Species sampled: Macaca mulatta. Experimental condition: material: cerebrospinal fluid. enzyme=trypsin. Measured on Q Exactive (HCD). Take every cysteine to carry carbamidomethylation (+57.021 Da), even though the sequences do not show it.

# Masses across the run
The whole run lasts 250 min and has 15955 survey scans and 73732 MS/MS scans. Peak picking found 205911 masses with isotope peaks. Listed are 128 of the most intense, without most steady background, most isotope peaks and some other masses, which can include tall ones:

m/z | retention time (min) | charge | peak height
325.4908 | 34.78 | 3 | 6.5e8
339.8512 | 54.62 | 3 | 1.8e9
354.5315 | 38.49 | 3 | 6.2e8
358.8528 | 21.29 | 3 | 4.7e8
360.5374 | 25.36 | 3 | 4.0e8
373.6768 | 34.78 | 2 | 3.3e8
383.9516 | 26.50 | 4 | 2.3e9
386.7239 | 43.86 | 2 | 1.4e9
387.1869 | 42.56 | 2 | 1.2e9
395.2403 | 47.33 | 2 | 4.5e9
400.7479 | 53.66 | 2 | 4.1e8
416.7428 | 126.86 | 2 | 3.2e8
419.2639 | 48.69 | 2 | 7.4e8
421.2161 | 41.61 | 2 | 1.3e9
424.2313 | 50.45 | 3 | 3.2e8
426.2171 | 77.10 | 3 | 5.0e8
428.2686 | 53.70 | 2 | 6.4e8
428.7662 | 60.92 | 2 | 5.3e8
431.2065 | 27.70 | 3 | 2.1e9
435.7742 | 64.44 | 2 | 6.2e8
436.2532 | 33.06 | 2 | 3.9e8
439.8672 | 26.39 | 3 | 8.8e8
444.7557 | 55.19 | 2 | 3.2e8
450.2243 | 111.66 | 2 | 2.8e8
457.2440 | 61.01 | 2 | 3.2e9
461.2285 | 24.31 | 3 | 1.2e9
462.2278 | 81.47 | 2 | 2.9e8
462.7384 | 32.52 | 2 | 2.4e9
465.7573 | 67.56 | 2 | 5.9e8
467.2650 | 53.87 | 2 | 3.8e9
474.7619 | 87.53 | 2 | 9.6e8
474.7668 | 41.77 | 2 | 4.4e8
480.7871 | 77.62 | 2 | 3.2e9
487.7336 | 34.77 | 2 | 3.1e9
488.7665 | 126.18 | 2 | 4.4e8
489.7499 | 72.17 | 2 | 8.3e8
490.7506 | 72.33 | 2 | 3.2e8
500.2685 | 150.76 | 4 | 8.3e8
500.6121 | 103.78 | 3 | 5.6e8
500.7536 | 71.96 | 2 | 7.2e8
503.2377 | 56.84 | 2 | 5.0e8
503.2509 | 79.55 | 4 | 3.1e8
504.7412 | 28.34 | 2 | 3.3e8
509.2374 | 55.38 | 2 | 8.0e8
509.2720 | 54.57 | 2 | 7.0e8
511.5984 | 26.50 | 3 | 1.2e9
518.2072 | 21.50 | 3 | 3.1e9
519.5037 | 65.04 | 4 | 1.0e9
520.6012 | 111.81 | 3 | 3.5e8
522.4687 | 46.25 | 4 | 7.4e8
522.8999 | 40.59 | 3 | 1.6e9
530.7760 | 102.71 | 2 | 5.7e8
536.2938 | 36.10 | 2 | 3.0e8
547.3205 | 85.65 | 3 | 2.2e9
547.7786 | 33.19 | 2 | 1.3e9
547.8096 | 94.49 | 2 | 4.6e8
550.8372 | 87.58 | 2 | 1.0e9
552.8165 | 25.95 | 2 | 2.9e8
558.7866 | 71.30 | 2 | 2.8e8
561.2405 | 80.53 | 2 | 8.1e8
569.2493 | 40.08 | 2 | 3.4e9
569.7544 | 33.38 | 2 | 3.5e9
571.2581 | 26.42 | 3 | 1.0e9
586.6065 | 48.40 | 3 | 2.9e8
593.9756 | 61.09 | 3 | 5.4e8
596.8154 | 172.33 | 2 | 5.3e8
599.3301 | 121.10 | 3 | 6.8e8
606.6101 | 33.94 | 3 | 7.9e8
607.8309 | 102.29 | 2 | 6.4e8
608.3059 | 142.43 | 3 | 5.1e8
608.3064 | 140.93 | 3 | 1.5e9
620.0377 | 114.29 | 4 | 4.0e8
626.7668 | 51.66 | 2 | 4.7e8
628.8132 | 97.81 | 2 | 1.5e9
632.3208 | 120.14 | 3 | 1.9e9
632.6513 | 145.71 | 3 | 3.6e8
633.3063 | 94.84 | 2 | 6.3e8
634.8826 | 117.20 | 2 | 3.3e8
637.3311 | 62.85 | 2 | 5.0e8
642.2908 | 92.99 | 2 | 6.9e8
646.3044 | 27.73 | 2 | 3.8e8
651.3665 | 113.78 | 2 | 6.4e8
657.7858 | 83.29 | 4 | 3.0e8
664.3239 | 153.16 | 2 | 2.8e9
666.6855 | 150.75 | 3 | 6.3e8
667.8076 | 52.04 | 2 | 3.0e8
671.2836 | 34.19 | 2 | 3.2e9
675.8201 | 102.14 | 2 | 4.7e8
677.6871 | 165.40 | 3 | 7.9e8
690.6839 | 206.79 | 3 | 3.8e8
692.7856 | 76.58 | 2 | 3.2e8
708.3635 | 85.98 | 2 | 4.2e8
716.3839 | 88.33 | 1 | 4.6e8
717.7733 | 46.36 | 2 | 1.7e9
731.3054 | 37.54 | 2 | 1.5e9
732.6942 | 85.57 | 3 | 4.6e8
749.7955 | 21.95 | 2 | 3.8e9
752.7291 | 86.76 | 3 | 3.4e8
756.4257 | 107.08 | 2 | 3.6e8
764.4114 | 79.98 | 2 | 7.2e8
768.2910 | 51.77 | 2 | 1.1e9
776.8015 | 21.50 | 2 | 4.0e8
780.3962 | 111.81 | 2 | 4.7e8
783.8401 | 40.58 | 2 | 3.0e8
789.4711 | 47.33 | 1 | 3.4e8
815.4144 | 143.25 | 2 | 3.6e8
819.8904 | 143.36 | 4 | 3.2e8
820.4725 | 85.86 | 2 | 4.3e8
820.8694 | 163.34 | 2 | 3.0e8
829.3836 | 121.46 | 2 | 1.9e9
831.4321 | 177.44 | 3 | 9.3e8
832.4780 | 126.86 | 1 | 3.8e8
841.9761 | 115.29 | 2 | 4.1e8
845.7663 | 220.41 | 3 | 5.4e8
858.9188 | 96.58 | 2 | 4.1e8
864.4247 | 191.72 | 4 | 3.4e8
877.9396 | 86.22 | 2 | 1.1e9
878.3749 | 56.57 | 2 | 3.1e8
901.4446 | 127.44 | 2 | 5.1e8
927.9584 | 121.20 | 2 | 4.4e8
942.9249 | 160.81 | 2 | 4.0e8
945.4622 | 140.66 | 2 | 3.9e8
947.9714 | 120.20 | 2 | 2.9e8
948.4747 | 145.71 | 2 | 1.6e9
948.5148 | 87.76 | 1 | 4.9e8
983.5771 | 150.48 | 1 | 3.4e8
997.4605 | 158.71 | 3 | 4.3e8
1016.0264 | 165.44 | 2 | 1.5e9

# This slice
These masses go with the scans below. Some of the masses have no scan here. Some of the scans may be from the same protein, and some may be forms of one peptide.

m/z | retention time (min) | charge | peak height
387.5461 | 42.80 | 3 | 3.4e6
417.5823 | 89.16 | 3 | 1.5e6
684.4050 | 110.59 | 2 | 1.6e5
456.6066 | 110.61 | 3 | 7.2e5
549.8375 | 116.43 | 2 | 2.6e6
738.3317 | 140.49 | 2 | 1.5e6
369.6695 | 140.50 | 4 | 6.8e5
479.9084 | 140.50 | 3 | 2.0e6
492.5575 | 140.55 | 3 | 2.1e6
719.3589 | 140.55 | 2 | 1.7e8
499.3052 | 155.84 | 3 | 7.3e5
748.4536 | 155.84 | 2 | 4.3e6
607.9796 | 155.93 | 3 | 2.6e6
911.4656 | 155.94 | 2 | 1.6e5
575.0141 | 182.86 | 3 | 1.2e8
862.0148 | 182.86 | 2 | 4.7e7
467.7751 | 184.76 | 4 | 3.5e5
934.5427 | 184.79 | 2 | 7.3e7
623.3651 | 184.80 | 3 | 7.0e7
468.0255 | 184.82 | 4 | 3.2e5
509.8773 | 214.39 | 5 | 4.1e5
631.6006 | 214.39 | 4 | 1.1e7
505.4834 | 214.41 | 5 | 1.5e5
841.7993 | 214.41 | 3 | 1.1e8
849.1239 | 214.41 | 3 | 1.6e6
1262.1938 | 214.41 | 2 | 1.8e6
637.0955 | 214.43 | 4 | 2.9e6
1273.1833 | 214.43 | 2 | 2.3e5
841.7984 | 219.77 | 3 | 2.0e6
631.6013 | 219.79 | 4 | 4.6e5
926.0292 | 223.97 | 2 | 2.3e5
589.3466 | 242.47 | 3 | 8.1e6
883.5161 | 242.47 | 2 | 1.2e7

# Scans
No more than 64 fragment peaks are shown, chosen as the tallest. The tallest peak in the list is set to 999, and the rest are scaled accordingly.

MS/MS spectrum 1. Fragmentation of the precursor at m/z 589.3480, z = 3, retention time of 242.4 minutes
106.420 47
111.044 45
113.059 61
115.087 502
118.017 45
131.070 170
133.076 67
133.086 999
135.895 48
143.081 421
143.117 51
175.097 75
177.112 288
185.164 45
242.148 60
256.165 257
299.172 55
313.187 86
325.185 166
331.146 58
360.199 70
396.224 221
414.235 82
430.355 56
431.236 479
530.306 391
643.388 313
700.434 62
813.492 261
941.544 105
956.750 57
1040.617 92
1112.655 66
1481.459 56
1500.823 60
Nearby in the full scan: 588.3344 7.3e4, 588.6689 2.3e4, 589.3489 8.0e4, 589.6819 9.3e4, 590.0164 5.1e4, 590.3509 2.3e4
Peak identities: 115.087 a1; 143.081 b1; 242.148 int. LQ; 256.165 b2; 299.172 int. QAV; 313.187 int. ALQ; 325.185 b3-H2O; 360.199 y3; 396.224 b4-H2O; 414.235 b4; 431.236 y4; 530.306 y5; 643.388 y6; 813.492 y8; 941.544 y9; 1040.617 y10
Call: [+43.0058]-VLSALQAVQGLLVAQGR
Estimated probability: 90%
Protein: Angiotensinogen (AGT, G7MFR4)

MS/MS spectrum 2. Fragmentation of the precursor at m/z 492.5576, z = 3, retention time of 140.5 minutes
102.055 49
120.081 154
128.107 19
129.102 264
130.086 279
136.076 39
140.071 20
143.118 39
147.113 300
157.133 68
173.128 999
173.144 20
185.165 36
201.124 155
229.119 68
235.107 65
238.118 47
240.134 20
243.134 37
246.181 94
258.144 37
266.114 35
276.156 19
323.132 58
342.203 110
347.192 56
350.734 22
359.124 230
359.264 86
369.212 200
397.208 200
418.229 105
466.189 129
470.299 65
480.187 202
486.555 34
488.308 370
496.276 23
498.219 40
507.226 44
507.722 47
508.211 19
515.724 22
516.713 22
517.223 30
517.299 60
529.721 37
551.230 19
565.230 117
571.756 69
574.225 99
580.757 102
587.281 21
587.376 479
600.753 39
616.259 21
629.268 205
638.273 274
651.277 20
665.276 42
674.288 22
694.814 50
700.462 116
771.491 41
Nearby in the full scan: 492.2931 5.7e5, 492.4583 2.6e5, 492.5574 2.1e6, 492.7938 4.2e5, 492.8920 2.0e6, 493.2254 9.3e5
Peak identities: 102.055 Imm-E; 120.081 Imm-F; 129.102 y1-H2O; 130.086 y1-NH3; 147.113 y1; 173.128 a2; 201.124 b2; 229.119 int. LD; 243.134 int. LE; 258.144 y2-H2O; 276.156 y2; 342.203 int. LEV; 347.192 y3; 418.229 y4; 486.555 parent-H2O+++; 498.219 y9-H2O++; 507.226 y9++; 517.299 y5; 571.756 y10-H2O++; 580.757 y10++; 629.268 y11-H2O++; 638.273 y11++; 694.814 y12++
Call: SLDFTDLEVAAEK with a calcium ion in place of two protons (+37.947 Da); the site is not settled
Estimated probability: 90%
Protein: Angiotensinogen (AGT, G7MFR4)

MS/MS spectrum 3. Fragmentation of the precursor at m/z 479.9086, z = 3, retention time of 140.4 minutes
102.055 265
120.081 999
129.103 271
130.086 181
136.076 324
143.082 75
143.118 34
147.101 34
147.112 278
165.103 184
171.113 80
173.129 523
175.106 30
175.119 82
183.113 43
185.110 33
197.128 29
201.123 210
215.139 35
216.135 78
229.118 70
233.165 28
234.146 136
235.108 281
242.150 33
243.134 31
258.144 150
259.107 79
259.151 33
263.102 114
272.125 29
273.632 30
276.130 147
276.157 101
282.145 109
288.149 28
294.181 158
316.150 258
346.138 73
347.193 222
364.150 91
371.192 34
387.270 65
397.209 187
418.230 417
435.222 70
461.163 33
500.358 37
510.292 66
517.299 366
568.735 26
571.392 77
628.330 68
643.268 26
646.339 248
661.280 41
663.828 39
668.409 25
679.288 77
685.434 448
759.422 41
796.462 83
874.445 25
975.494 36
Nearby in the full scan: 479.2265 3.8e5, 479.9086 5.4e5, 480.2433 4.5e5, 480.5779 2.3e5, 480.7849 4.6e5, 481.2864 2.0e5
Relative to scan 2, this peptide measures about 37.95 Da lighter. Shared peaks include that scan's b2, y1, y2, y3, y4 and y5.
Peak identities: 102.055 Imm-E; 120.081 Imm-F; 129.103 y1-H2O; 130.086 y1-NH3; 143.082 int. AA; 143.118 int. VA-CO; 147.112 y1; 171.113 int. VA; 173.129 a2; 183.113 b2-H2O; 201.123 b2; 215.139 int. LE-CO; 229.118 int. LD; 235.108 int. DF-CO; 242.150 int. VAA; 243.134 int. LE; 258.144 y2-H2O; 259.151 y5++; 263.102 int. DF; 272.125 int. AAE; 276.157 y2; 316.150 b3; 346.138 int. DFT-H2O; 347.193 y3; 364.150 int. DFT; 371.192 int. EVAA; 418.230 y4; 517.299 y5; 628.330 y6-H2O; 646.339 y6; 661.280 b6-H2O; 679.288 b6; 759.422 y7; 874.445 y8; 975.494 y9
Call: SLDFTDLEVAAEK
Estimated probability: 99%
Protein: Angiotensinogen (AGT, G7MFR4)

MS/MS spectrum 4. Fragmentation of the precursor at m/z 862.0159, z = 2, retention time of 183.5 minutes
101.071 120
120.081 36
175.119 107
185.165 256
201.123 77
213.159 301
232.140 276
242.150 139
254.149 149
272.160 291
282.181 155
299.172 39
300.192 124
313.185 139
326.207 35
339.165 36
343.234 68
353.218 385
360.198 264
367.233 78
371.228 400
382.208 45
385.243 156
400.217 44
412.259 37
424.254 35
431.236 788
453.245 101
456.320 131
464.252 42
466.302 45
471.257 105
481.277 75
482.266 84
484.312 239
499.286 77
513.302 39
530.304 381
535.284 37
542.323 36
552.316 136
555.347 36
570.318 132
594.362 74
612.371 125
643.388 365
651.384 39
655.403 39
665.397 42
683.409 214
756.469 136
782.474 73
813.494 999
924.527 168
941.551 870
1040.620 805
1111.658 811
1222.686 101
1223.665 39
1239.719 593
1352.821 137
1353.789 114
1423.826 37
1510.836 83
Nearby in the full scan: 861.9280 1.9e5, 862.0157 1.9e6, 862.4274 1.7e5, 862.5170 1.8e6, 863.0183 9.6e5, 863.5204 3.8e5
Relative to scan 1, the neutral mass is about 43.00 Da lighter. Shared peaks include that scan's y3, y4, y5, y6, y8, y9 and y10. Shifted by that mass: scan 1's b2 to 213.159, b4 to 371.228.
Peak identities: 101.071 Imm-Q; 175.119 y1; 185.165 a2; 201.123 int. LS; 213.159 b2; 232.140 y2; 242.150 int. LQ; 254.149 int. LSA-H2O; 272.160 int. LSA; 282.181 b3-H2O; 299.172 int. QAV; 300.192 b3; 313.185 int. ALQ; 343.234 a4; 353.218 b4-H2O; 360.198 y3; 371.228 b4; 385.243 int. LSAL; 400.217 int. SALQ; 431.236 y4; 456.320 a5; 466.302 b5-H2O; 484.312 b5; 530.304 y5; 594.362 b6-H2O; 612.371 b6; 643.388 y6; 665.397 b7-H2O; 683.409 b7; 756.469 y7; 782.474 b8; 813.494 y8; 924.527 y9-NH3; 941.551 y9; 1040.620 y10; 1111.658 y11; 1222.686 y12-NH3; 1239.719 y12; 1423.826 y14
Call: VLSALQAVQGLLVAQGR
Estimated probability: 99%
Protein: Angiotensinogen (AGT, G7MFR4)

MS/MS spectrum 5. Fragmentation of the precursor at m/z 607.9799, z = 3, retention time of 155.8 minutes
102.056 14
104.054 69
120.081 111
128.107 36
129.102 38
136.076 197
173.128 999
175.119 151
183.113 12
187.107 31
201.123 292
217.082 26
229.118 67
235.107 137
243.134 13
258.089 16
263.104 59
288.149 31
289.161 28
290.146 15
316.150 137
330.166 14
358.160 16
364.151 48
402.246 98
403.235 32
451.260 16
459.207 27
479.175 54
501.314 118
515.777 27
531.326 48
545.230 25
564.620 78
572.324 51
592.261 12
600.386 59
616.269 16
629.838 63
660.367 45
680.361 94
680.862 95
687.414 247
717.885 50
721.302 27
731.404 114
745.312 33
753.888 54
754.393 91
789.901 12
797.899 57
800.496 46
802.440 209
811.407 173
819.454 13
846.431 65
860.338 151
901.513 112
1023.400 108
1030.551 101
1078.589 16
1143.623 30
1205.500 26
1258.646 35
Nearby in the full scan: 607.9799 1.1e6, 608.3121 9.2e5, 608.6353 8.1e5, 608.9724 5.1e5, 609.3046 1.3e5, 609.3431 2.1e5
Compared with scan 3, the neutral mass is about 384.21 Da heavier. The peaks in common include scan 3's b2 and b3. Moved by the same mass: that scan's y1 to 531.326 (y4 here), y2 to 660.367 (y5 here), y3 to 731.404 (y6 here), y4 to 802.440 (y7 here), y5 to 901.513 (y8 here).
Peak identities: 102.056 Imm-E; 120.081 Imm-F; 173.128 a2; 175.119 y1; 183.113 b2-H2O; 201.123 b2; 217.082 int. TD; 229.118 int. LD; 235.107 int. DF-CO; 243.134 int. LE; 263.104 int. DF; 290.146 y2; 316.150 b3; 330.166 int. TDL; 358.160 int. DLE; 364.151 int. DFT; 403.235 y3; 451.260 y8++; 459.207 int. TDLE; 479.175 int. DFTD; 515.777 y9++; 531.326 y4; 572.324 y10++; 629.838 y11++; 660.367 y5; 680.361 y12++; 680.862 y12++ isotope; 731.404 y6; 753.888 y13++; 754.393 y13++ isotope; 802.440 y7; 811.407 y14++; 901.513 y8; 1030.551 y9; 1143.623 y10; 1258.646 y11
Call: SLDFTDLEVAAEKIDR
Estimated probability: 99%
Protein: Angiotensinogen (AGT, G7MFR4)
Another precursor seems to contribute: RMPCAEDYLSVVLNR [z=3] - 288.149 b2; 289.161 y2; 402.246 y3; 501.314 y4; 545.230 b4; 600.386 y5; 616.269 b5; 687.414 y6; 745.312 b6; 800.496 y7; 860.338 b7; 1023.400 b8; 1078.589 y9

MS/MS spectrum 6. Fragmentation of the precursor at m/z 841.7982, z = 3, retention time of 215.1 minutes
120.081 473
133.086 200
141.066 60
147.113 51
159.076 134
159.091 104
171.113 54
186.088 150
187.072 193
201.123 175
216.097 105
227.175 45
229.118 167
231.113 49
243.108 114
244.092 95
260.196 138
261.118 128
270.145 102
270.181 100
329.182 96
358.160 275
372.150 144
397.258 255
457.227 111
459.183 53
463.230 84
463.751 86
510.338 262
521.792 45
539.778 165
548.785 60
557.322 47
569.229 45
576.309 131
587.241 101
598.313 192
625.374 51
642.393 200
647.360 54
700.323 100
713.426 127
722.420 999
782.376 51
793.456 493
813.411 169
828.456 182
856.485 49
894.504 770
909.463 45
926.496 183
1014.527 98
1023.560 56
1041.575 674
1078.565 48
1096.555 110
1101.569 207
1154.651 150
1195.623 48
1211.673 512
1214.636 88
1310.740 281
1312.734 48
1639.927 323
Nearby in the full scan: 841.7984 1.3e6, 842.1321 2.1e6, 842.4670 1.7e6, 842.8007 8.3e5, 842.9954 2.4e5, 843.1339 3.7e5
Peak identities: 120.081 Imm-F; 147.113 y1; 159.076 a2; 171.113 int. GL; 186.088 int. GQ; 187.072 b2; 201.123 int. LS; 216.097 a3; 227.175 int. LL; 229.118 int. DL; 244.092 b3; 260.196 y2; 270.145 int. TAP; 270.181 int. VGL; 329.182 int. SQL; 372.150 b4; 397.258 y3; 459.183 b5; 463.230 int. PDLH; 510.338 y4; 569.229 b6-H2O; 587.241 b6; 625.374 y5; 647.360 y12-NH3++; 700.323 b7; 722.420 y6; 793.456 y7; 813.411 b8; 894.504 y8; 909.463 b9-NH3; 926.496 b9; 1023.560 y9-H2O; 1041.575 y9; 1096.555 b11-H2O; 1154.651 y10; 1195.623 b12-H2O; 1211.673 y11; 1310.740 y12
Call: ADGQSQLLLSTVVGLFTAPDLHLK
Estimated probability: 99%
Protein: Angiotensinogen (AGT, G7MFR4)

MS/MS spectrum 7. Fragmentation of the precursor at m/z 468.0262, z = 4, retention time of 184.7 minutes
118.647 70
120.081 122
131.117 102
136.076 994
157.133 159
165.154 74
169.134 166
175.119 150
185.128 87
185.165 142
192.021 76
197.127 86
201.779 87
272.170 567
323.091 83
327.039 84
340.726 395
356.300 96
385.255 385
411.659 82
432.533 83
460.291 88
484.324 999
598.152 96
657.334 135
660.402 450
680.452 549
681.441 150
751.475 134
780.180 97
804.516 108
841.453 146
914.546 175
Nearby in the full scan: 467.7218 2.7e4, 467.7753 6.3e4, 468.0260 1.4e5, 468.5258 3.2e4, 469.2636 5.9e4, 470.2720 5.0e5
Peak identities: 120.081 Imm-F; 136.076 Imm-Y; 157.133 int. LA-CO; 169.134 int. PV-CO; 175.119 y1; 185.128 int. LA; 197.127 int. PV; 272.170 y2; 340.726 y6++; 385.255 y3; 484.324 y4; 657.334 b6; 680.452 y6; 751.475 y7; 841.453 b8; 914.546 y8
Call: QPFVQGLALYAPVVLPR with an M+1 precursor
Estimated probability: 99%
Protein: Angiotensinogen (AGT, G7MFR4)

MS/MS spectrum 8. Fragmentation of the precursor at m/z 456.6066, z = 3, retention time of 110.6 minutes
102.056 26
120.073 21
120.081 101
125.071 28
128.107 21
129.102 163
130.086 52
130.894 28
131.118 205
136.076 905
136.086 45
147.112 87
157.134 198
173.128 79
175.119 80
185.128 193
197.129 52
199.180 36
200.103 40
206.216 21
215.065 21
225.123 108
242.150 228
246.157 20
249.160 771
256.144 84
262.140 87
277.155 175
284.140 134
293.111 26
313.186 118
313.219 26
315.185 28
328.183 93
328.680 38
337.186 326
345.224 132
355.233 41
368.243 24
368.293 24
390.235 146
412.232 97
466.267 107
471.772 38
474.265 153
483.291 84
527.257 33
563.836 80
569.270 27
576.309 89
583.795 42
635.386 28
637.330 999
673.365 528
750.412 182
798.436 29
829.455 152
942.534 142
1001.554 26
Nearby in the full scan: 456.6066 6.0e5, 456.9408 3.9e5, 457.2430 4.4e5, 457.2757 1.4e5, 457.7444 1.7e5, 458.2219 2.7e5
Peak identities: 129.102 y1-H2O; 130.086 y1-NH3; 147.112 y1; 225.123 b2-NH3; 242.150 b2; 262.140 y2; 313.186 b3; 328.183 y5-H2O++; 337.186 y5++; 355.233 int. AILG; 390.235 y3; 412.232 int. PWK; 471.772 y8++; 527.257 int. PWKD; 563.836 y10++; 576.309 y4; 673.365 y5; 829.455 y7; 942.534 y8
Call: LQAILGVPWKDK
Estimated probability: 99%
Protein: Angiotensinogen (AGT, G7MFR4)

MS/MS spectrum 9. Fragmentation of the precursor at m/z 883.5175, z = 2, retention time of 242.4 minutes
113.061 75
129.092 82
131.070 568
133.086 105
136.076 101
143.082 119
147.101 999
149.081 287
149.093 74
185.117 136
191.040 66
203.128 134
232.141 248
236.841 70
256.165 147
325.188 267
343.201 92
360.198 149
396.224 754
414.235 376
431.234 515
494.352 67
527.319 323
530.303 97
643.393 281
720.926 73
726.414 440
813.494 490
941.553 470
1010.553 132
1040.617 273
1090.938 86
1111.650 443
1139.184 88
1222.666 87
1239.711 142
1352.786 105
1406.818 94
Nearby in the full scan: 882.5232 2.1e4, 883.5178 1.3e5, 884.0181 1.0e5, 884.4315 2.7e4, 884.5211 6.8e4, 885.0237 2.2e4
The same neutral mass as scan 1, at another charge and at about the same time. The peaks in common include that scan's b4, y3, y4, y5, y6, y8, y9 and y10.
Peak identities: 143.082 b1; 232.141 y2; 256.165 b2; 325.188 b3-H2O; 343.201 b3; 360.198 y3; 396.224 b4-H2O; 414.235 b4; 431.234 y4; 527.319 b5; 530.303 y5; 643.393 y6; 726.414 b7; 813.494 y8; 941.553 y9; 1010.553 b10; 1040.617 y10; 1111.650 y11; 1222.666 y12-NH3; 1239.711 y12; 1352.786 y13; 1406.818 b14
Call: [+43.0058]-VLSALQAVQGLLVAQGR
Estimated probability: 90%
Protein: Angiotensinogen (AGT, G7MFR4)

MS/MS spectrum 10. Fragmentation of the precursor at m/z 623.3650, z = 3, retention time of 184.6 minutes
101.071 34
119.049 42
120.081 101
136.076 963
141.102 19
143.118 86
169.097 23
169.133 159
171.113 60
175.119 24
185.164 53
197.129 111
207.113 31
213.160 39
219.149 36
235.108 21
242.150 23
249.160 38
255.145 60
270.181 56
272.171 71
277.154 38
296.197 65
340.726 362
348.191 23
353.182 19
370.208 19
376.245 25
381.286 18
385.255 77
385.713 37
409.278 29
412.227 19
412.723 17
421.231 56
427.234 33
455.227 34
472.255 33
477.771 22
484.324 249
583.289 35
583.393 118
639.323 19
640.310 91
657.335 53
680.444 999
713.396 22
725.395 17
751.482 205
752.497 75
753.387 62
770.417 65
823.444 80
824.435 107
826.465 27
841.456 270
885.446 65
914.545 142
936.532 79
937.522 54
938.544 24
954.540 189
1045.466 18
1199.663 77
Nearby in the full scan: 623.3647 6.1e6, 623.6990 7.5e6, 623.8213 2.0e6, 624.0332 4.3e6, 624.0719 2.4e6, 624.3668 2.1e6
Peak identities: 101.071 a1; 120.081 Imm-F; 136.076 Imm-Y; 141.102 int. AP-CO; 143.118 int. GL-CO; 169.097 int. AP; 169.133 int. PV-CO; 171.113 int. GL; 175.119 y1; 185.164 int. VL-CO; 197.129 int. PV; 207.113 int. YA-CO; 213.160 int. VL; 235.108 int. YA; 242.150 int. GLA; 249.160 int. LY-CO; 255.145 y2-NH3; 272.171 y2; 277.154 int. LY; 296.197 int. PVV; 340.726 y6++; 348.191 int. ALY; 370.208 int. QGLA; 376.245 y7++; 385.255 y3; 409.278 int. PVVL; 455.227 b4-NH3; 472.255 b4; 484.324 y4; 583.289 b5-NH3; 583.393 y5; 639.323 b6-H2O; 640.310 b6-NH3; 657.335 b6; 680.444 y6; 751.482 y7; 753.387 b7-NH3; 770.417 b7; 823.444 b8-H2O; 824.435 b8-NH3; 841.456 b8; 914.545 y8; 936.532 b9-H2O; 937.522 b9-NH3; 954.540 b9
Call: QPFVQGLALYAPVVLPR
Estimated probability: 99%
Protein: Angiotensinogen (AGT, G7MFR4)

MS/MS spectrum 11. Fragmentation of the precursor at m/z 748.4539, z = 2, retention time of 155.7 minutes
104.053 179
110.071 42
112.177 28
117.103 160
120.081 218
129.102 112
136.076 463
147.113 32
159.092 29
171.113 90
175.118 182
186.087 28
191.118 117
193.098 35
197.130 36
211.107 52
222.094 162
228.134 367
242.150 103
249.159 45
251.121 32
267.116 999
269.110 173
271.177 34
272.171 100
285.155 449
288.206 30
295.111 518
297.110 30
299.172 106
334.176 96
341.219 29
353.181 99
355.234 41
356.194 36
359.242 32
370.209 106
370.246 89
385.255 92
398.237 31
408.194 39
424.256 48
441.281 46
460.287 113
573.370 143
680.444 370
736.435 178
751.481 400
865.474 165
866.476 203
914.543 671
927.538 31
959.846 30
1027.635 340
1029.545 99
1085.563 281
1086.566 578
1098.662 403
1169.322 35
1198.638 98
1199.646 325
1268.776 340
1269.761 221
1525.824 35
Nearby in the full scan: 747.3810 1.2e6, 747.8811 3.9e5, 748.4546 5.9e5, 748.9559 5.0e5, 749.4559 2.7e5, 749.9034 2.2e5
Relative to scan 10, this peptide measures about 372.18 Da lighter. Shared peaks include scan 10's y1, y2, y3, y6, y7 and y8. Shifted by that mass: scan 10's b6 to 285.155 (b3 here), b7 to 398.237 (b4 here).
Peak identities: 136.076 Imm-Y; 175.118 y1; 211.107 b2-NH3; 228.134 b2; 242.150 int. GLA; 272.171 y2; 285.155 b3; 299.172 int. QGL; 355.234 int. GLAL; 370.209 int. QGLA; 370.246 a4; 385.255 y3; 398.237 b4; 680.444 y6; 751.481 y7; 914.543 y8; 1027.635 y9; 1098.662 y10; 1268.776 y12
Call: VQGLALYAPVVLPR
Estimated probability: 99%
Protein: Angiotensinogen (AGT, G7MFR4)

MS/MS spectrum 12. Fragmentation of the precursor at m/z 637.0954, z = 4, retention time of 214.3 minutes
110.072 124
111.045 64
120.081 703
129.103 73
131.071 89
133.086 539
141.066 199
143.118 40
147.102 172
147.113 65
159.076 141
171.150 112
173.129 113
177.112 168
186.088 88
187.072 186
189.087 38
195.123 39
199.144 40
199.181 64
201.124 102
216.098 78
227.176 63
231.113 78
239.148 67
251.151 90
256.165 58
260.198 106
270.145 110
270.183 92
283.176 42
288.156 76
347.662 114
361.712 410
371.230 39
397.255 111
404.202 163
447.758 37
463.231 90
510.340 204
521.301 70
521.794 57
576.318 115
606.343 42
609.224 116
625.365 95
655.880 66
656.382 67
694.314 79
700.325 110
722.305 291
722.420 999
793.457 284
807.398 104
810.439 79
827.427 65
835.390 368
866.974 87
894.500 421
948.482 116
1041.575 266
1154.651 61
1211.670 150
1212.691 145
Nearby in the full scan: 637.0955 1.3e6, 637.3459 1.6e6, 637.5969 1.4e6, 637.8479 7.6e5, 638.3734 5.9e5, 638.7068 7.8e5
Relative to scan 6, this peptide measures about 21.98 Da heavier. The peaks in common include scan 6's y4, y5, y6, y7, y8, y9, y10 and y11. Moved by the same mass: that scan's b6 to 609.224, b7 to 722.305, b8 to 835.390, b9 to 948.482.
Peak identities: 110.072 Imm-H; 120.081 Imm-F; 129.103 y1-H2O; 147.113 y1; 171.150 int. VV-CO; 173.129 int. LS-CO; 186.088 int. GQ; 189.087 int. ST; 199.144 int. VV; 199.181 int. LL-CO; 201.124 int. LS; 216.098 int. QS; 227.176 int. LL; 251.151 int. LH; 256.165 int. VVG; 260.198 y2; 270.145 int. TAP; 270.183 int. VGL; 288.156 int. STV; 361.712 y6++; 397.255 y3; 447.758 y8++; 463.231 int. PDLH; 510.340 y4; 576.318 int. PDLHL; 606.343 y11++; 609.224 b6; 625.365 y5; 655.880 y12++; 656.382 y12++ isotope; 694.314 a7; 722.305 b7; 722.420 y6; 793.457 y7; 807.398 a8; 835.390 b8; 894.500 y8; 948.482 b9; 1041.575 y9; 1154.651 y10; 1211.670 y11
Call: ADGQSQLLLSTVVGLFTAPDLHLK with a sodium ion in place of a proton (+21.982 Da) (unlocalised)
Estimated probability: 90%
Protein: Angiotensinogen (AGT, G7MFR4)

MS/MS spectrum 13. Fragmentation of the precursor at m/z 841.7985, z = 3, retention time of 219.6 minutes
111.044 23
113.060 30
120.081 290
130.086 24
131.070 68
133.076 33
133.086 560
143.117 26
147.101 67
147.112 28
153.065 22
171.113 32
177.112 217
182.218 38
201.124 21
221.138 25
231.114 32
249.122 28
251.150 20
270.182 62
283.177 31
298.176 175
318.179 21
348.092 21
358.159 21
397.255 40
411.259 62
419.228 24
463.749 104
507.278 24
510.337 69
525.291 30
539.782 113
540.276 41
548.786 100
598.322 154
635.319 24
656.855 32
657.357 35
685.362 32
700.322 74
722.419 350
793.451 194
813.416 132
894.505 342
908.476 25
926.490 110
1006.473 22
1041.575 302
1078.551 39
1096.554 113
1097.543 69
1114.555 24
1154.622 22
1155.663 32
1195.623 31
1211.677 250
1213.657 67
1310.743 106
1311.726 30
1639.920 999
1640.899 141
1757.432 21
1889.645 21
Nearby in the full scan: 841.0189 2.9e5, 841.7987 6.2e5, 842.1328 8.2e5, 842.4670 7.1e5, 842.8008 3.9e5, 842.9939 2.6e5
Same precursor as scan 6, but 5 min later. Recurring here: that scan's y3, y4, y6, y7, y8, y9, y11 and y12.
Peak identities: 120.081 Imm-F; 130.086 y1-NH3; 143.117 int. GL-CO; 147.112 y1; 171.113 int. GL; 201.124 int. LS; 231.114 int. FT-H2O; 249.122 int. FT; 251.150 int. LH; 270.182 int. VGL; 318.179 int. GLF; 397.255 y3; 419.228 int. GLFT; 510.337 y4; 700.322 b7; 722.419 y6; 793.451 y7; 813.416 b8; 894.505 y8; 908.476 b9-H2O; 926.490 b9; 1041.575 y9; 1096.554 b11-H2O; 1097.543 b11-NH3; 1114.555 b11; 1195.623 b12-H2O; 1211.677 y11; 1213.657 b12; 1310.743 y12
Call: ADGQSQLLLSTVVGLFTAPDLHLK
Estimated probability: 99%
Protein: Angiotensinogen (AGT, G7MFR4)

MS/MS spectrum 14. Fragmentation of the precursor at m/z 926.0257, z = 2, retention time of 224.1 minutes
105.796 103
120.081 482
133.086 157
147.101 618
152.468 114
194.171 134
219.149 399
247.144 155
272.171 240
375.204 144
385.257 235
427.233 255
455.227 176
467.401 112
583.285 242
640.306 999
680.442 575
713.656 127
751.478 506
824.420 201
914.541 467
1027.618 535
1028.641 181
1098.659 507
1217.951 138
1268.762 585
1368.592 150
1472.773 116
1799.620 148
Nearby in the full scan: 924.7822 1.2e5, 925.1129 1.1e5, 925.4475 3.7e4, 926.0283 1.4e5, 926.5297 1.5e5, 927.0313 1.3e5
Relative to scan 10, this peptide measures about 17.04 Da lighter. The peaks in common include that scan's y2, y3, y6, y7 and y8. Shifted by that mass: scan 10's b4 to 455.227, b6 to 640.306, b8 to 824.420.
Peak identities: 120.081 Imm-F; 219.149 int. FV-CO; 247.144 int. FV; 272.171 y2; 385.257 y3; 427.233 a4; 455.227 b4; 583.285 b5; 640.306 b6; 680.442 y6; 751.478 y7; 824.420 b8; 914.541 y8; 1027.618 y9; 1098.659 y10; 1268.762 y12
Call: [-17.0265]-QPFVQGLALYAPVVLPR
Estimated probability: 90%
Protein: Angiotensinogen (AGT, G7MFR4)

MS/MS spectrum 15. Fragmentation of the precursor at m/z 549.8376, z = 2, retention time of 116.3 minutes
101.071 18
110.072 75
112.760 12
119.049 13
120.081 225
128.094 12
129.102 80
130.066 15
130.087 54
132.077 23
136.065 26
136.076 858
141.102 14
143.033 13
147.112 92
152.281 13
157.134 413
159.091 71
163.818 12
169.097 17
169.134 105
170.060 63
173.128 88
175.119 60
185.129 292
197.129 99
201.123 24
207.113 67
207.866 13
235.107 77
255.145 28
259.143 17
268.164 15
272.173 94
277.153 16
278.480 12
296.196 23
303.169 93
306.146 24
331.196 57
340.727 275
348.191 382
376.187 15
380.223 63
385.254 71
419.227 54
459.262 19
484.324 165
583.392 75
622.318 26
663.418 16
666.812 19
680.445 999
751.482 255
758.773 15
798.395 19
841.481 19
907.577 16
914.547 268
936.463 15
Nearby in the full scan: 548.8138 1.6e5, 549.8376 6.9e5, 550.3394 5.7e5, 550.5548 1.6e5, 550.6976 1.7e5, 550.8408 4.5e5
Compared with scan 11, the neutral mass is about 397.23 Da lighter. The peaks in common include scan 11's y1, y2, y3, y6, y7 and y8.
Peak identities: 136.076 Imm-Y; 141.102 int. AP-CO; 157.134 a2; 169.097 int. AP; 169.134 int. PV-CO; 175.119 y1; 185.129 b2; 197.129 int. PV; 207.113 int. YA-CO; 235.107 int. YA; 255.145 y2-NH3; 268.164 int. APV; 272.173 y2; 277.153 int. LY; 296.196 int. PVV; 340.727 y6++; 348.191 b3; 385.254 y3; 419.227 b4; 484.324 y4; 583.392 y5; 663.418 y6-NH3; 680.445 y6; 751.482 y7; 914.547 y8
Call: ALYAPVVLPR
Estimated probability: 99%
Protein: Angiotensinogen (AGT, G7MFR4)

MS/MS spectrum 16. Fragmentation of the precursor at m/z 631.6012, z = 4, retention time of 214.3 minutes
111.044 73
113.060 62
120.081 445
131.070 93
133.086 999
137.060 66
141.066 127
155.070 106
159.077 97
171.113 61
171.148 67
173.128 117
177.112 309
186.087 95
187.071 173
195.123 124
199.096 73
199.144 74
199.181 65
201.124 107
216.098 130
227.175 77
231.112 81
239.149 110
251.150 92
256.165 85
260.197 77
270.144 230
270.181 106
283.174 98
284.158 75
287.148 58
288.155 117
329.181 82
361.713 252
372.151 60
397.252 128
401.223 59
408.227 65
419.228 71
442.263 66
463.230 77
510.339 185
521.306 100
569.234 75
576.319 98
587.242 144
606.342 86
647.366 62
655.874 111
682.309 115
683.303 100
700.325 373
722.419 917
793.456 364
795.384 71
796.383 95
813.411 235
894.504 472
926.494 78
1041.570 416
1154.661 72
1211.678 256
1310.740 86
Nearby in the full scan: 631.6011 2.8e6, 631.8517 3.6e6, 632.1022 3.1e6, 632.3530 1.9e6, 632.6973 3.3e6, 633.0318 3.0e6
Same neutral mass as scan 13, in a different charge state, but 5 min earlier. The peaks in common include scan 13's y3, y4, y6, y7, y8, y9, y11 and y12.
Peak identities: 120.081 Imm-F; 159.077 a2; 171.113 int. GL; 171.148 int. VV-CO; 173.128 int. LS-CO; 186.087 int. GQ; 187.071 b2; 199.144 int. VV; 199.181 int. LL-CO; 201.124 int. LS; 216.098 a3; 227.175 int. LL; 251.150 int. LH; 256.165 int. VVG; 260.197 y2; 270.144 int. TAP; 270.181 int. VGL; 288.155 int. STV; 329.181 int. SQL; 361.713 y6++; 372.151 b4; 397.252 y3; 419.228 int. GLFT; 442.263 int. SQLL; 463.230 int. PDLH; 510.339 y4; 569.234 b6-H2O; 587.242 b6; 606.342 y11++; 647.366 y12-NH3++; 655.874 y12++; 682.309 b7-H2O; 683.303 b7-NH3; 700.325 b7; 722.419 y6; 793.456 y7; 796.383 b8-NH3; 813.411 b8; 894.504 y8; 926.494 b9; 1041.570 y9; 1154.661 y10; 1211.678 y11; 1310.740 y12
Call: ADGQSQLLLSTVVGLFTAPDLHLK
Estimated probability: 99%
Protein: Angiotensinogen (AGT, G7MFR4)

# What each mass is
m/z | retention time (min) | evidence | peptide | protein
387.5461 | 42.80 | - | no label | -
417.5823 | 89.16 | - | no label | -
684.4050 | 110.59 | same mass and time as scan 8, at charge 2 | LQAILGVPWKDK | AGT
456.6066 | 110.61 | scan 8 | LQAILGVPWKDK | AGT
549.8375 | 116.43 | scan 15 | ALYAPVVLPR | AGT
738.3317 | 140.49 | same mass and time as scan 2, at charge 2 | SLDFTDLEVAAEK, carrying a calcium ion in place of two protons (+37.947 Da) at an undetermined site | AGT
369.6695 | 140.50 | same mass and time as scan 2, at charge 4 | SLDFTDLEVAAEK plus a calcium ion in place of two protons (+37.947 Da), site not determined | AGT
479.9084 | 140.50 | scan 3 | SLDFTDLEVAAEK | AGT
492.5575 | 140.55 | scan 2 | SLDFTDLEVAAEK with a calcium ion in place of two protons (+37.947 Da); the site is not settled | AGT
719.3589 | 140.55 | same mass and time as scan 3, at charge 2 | SLDFTDLEVAAEK | AGT
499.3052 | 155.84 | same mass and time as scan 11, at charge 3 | VQGLALYAPVVLPR | AGT
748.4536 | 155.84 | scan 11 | VQGLALYAPVVLPR | AGT
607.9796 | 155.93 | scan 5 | SLDFTDLEVAAEKIDR | AGT
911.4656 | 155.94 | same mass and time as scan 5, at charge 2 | SLDFTDLEVAAEKIDR | AGT
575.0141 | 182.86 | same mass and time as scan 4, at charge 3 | VLSALQAVQGLLVAQGR | AGT
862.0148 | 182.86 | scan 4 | VLSALQAVQGLLVAQGR | AGT
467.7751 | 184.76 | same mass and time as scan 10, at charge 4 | QPFVQGLALYAPVVLPR | AGT
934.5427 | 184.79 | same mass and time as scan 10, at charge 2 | QPFVQGLALYAPVVLPR | AGT
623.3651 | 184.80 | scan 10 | QPFVQGLALYAPVVLPR | AGT
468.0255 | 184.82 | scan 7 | QPFVQGLALYAPVVLPR with an M+1 precursor | AGT
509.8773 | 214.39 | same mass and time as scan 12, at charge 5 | ADGQSQLLLSTVVGLFTAPDLHLK + a sodium ion in place of a proton (+21.982 Da) (site open) | AGT
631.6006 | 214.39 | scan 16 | ADGQSQLLLSTVVGLFTAPDLHLK | AGT
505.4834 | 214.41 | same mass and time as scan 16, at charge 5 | ADGQSQLLLSTVVGLFTAPDLHLK | AGT
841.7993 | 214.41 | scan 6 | ADGQSQLLLSTVVGLFTAPDLHLK | AGT
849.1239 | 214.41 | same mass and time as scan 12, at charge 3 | ADGQSQLLLSTVVGLFTAPDLHLK with a sodium ion in place of a proton (+21.982 Da); the site is not settled | AGT
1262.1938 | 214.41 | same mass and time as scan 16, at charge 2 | ADGQSQLLLSTVVGLFTAPDLHLK | AGT
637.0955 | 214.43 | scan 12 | ADGQSQLLLSTVVGLFTAPDLHLK with a sodium ion in place of a proton (+21.982 Da) (unlocalised) | AGT
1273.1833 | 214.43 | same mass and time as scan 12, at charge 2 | ADGQSQLLLSTVVGLFTAPDLHLK and a sodium ion in place of a proton (+21.982 Da), position not fixed by the fragments | AGT
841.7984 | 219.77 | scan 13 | ADGQSQLLLSTVVGLFTAPDLHLK | AGT
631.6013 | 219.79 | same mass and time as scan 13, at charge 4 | ADGQSQLLLSTVVGLFTAPDLHLK | AGT
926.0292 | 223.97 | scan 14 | [-17.0265]-QPFVQGLALYAPVVLPR | AGT
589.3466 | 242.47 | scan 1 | [+43.0058]-VLSALQAVQGLLVAQGR | AGT
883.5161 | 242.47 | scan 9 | [+43.0058]-VLSALQAVQGLLVAQGR | AGT

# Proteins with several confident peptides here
- Scans 1, 2, 3, 4, 5, 6, 7, 8, 9, 10, 11, 12, 13, 14, 15 and 16: 8 peptides of Angiotensinogen (AGT, G7MFR4). These scans cover residues 158-169 and 180-253 of its 485 residues.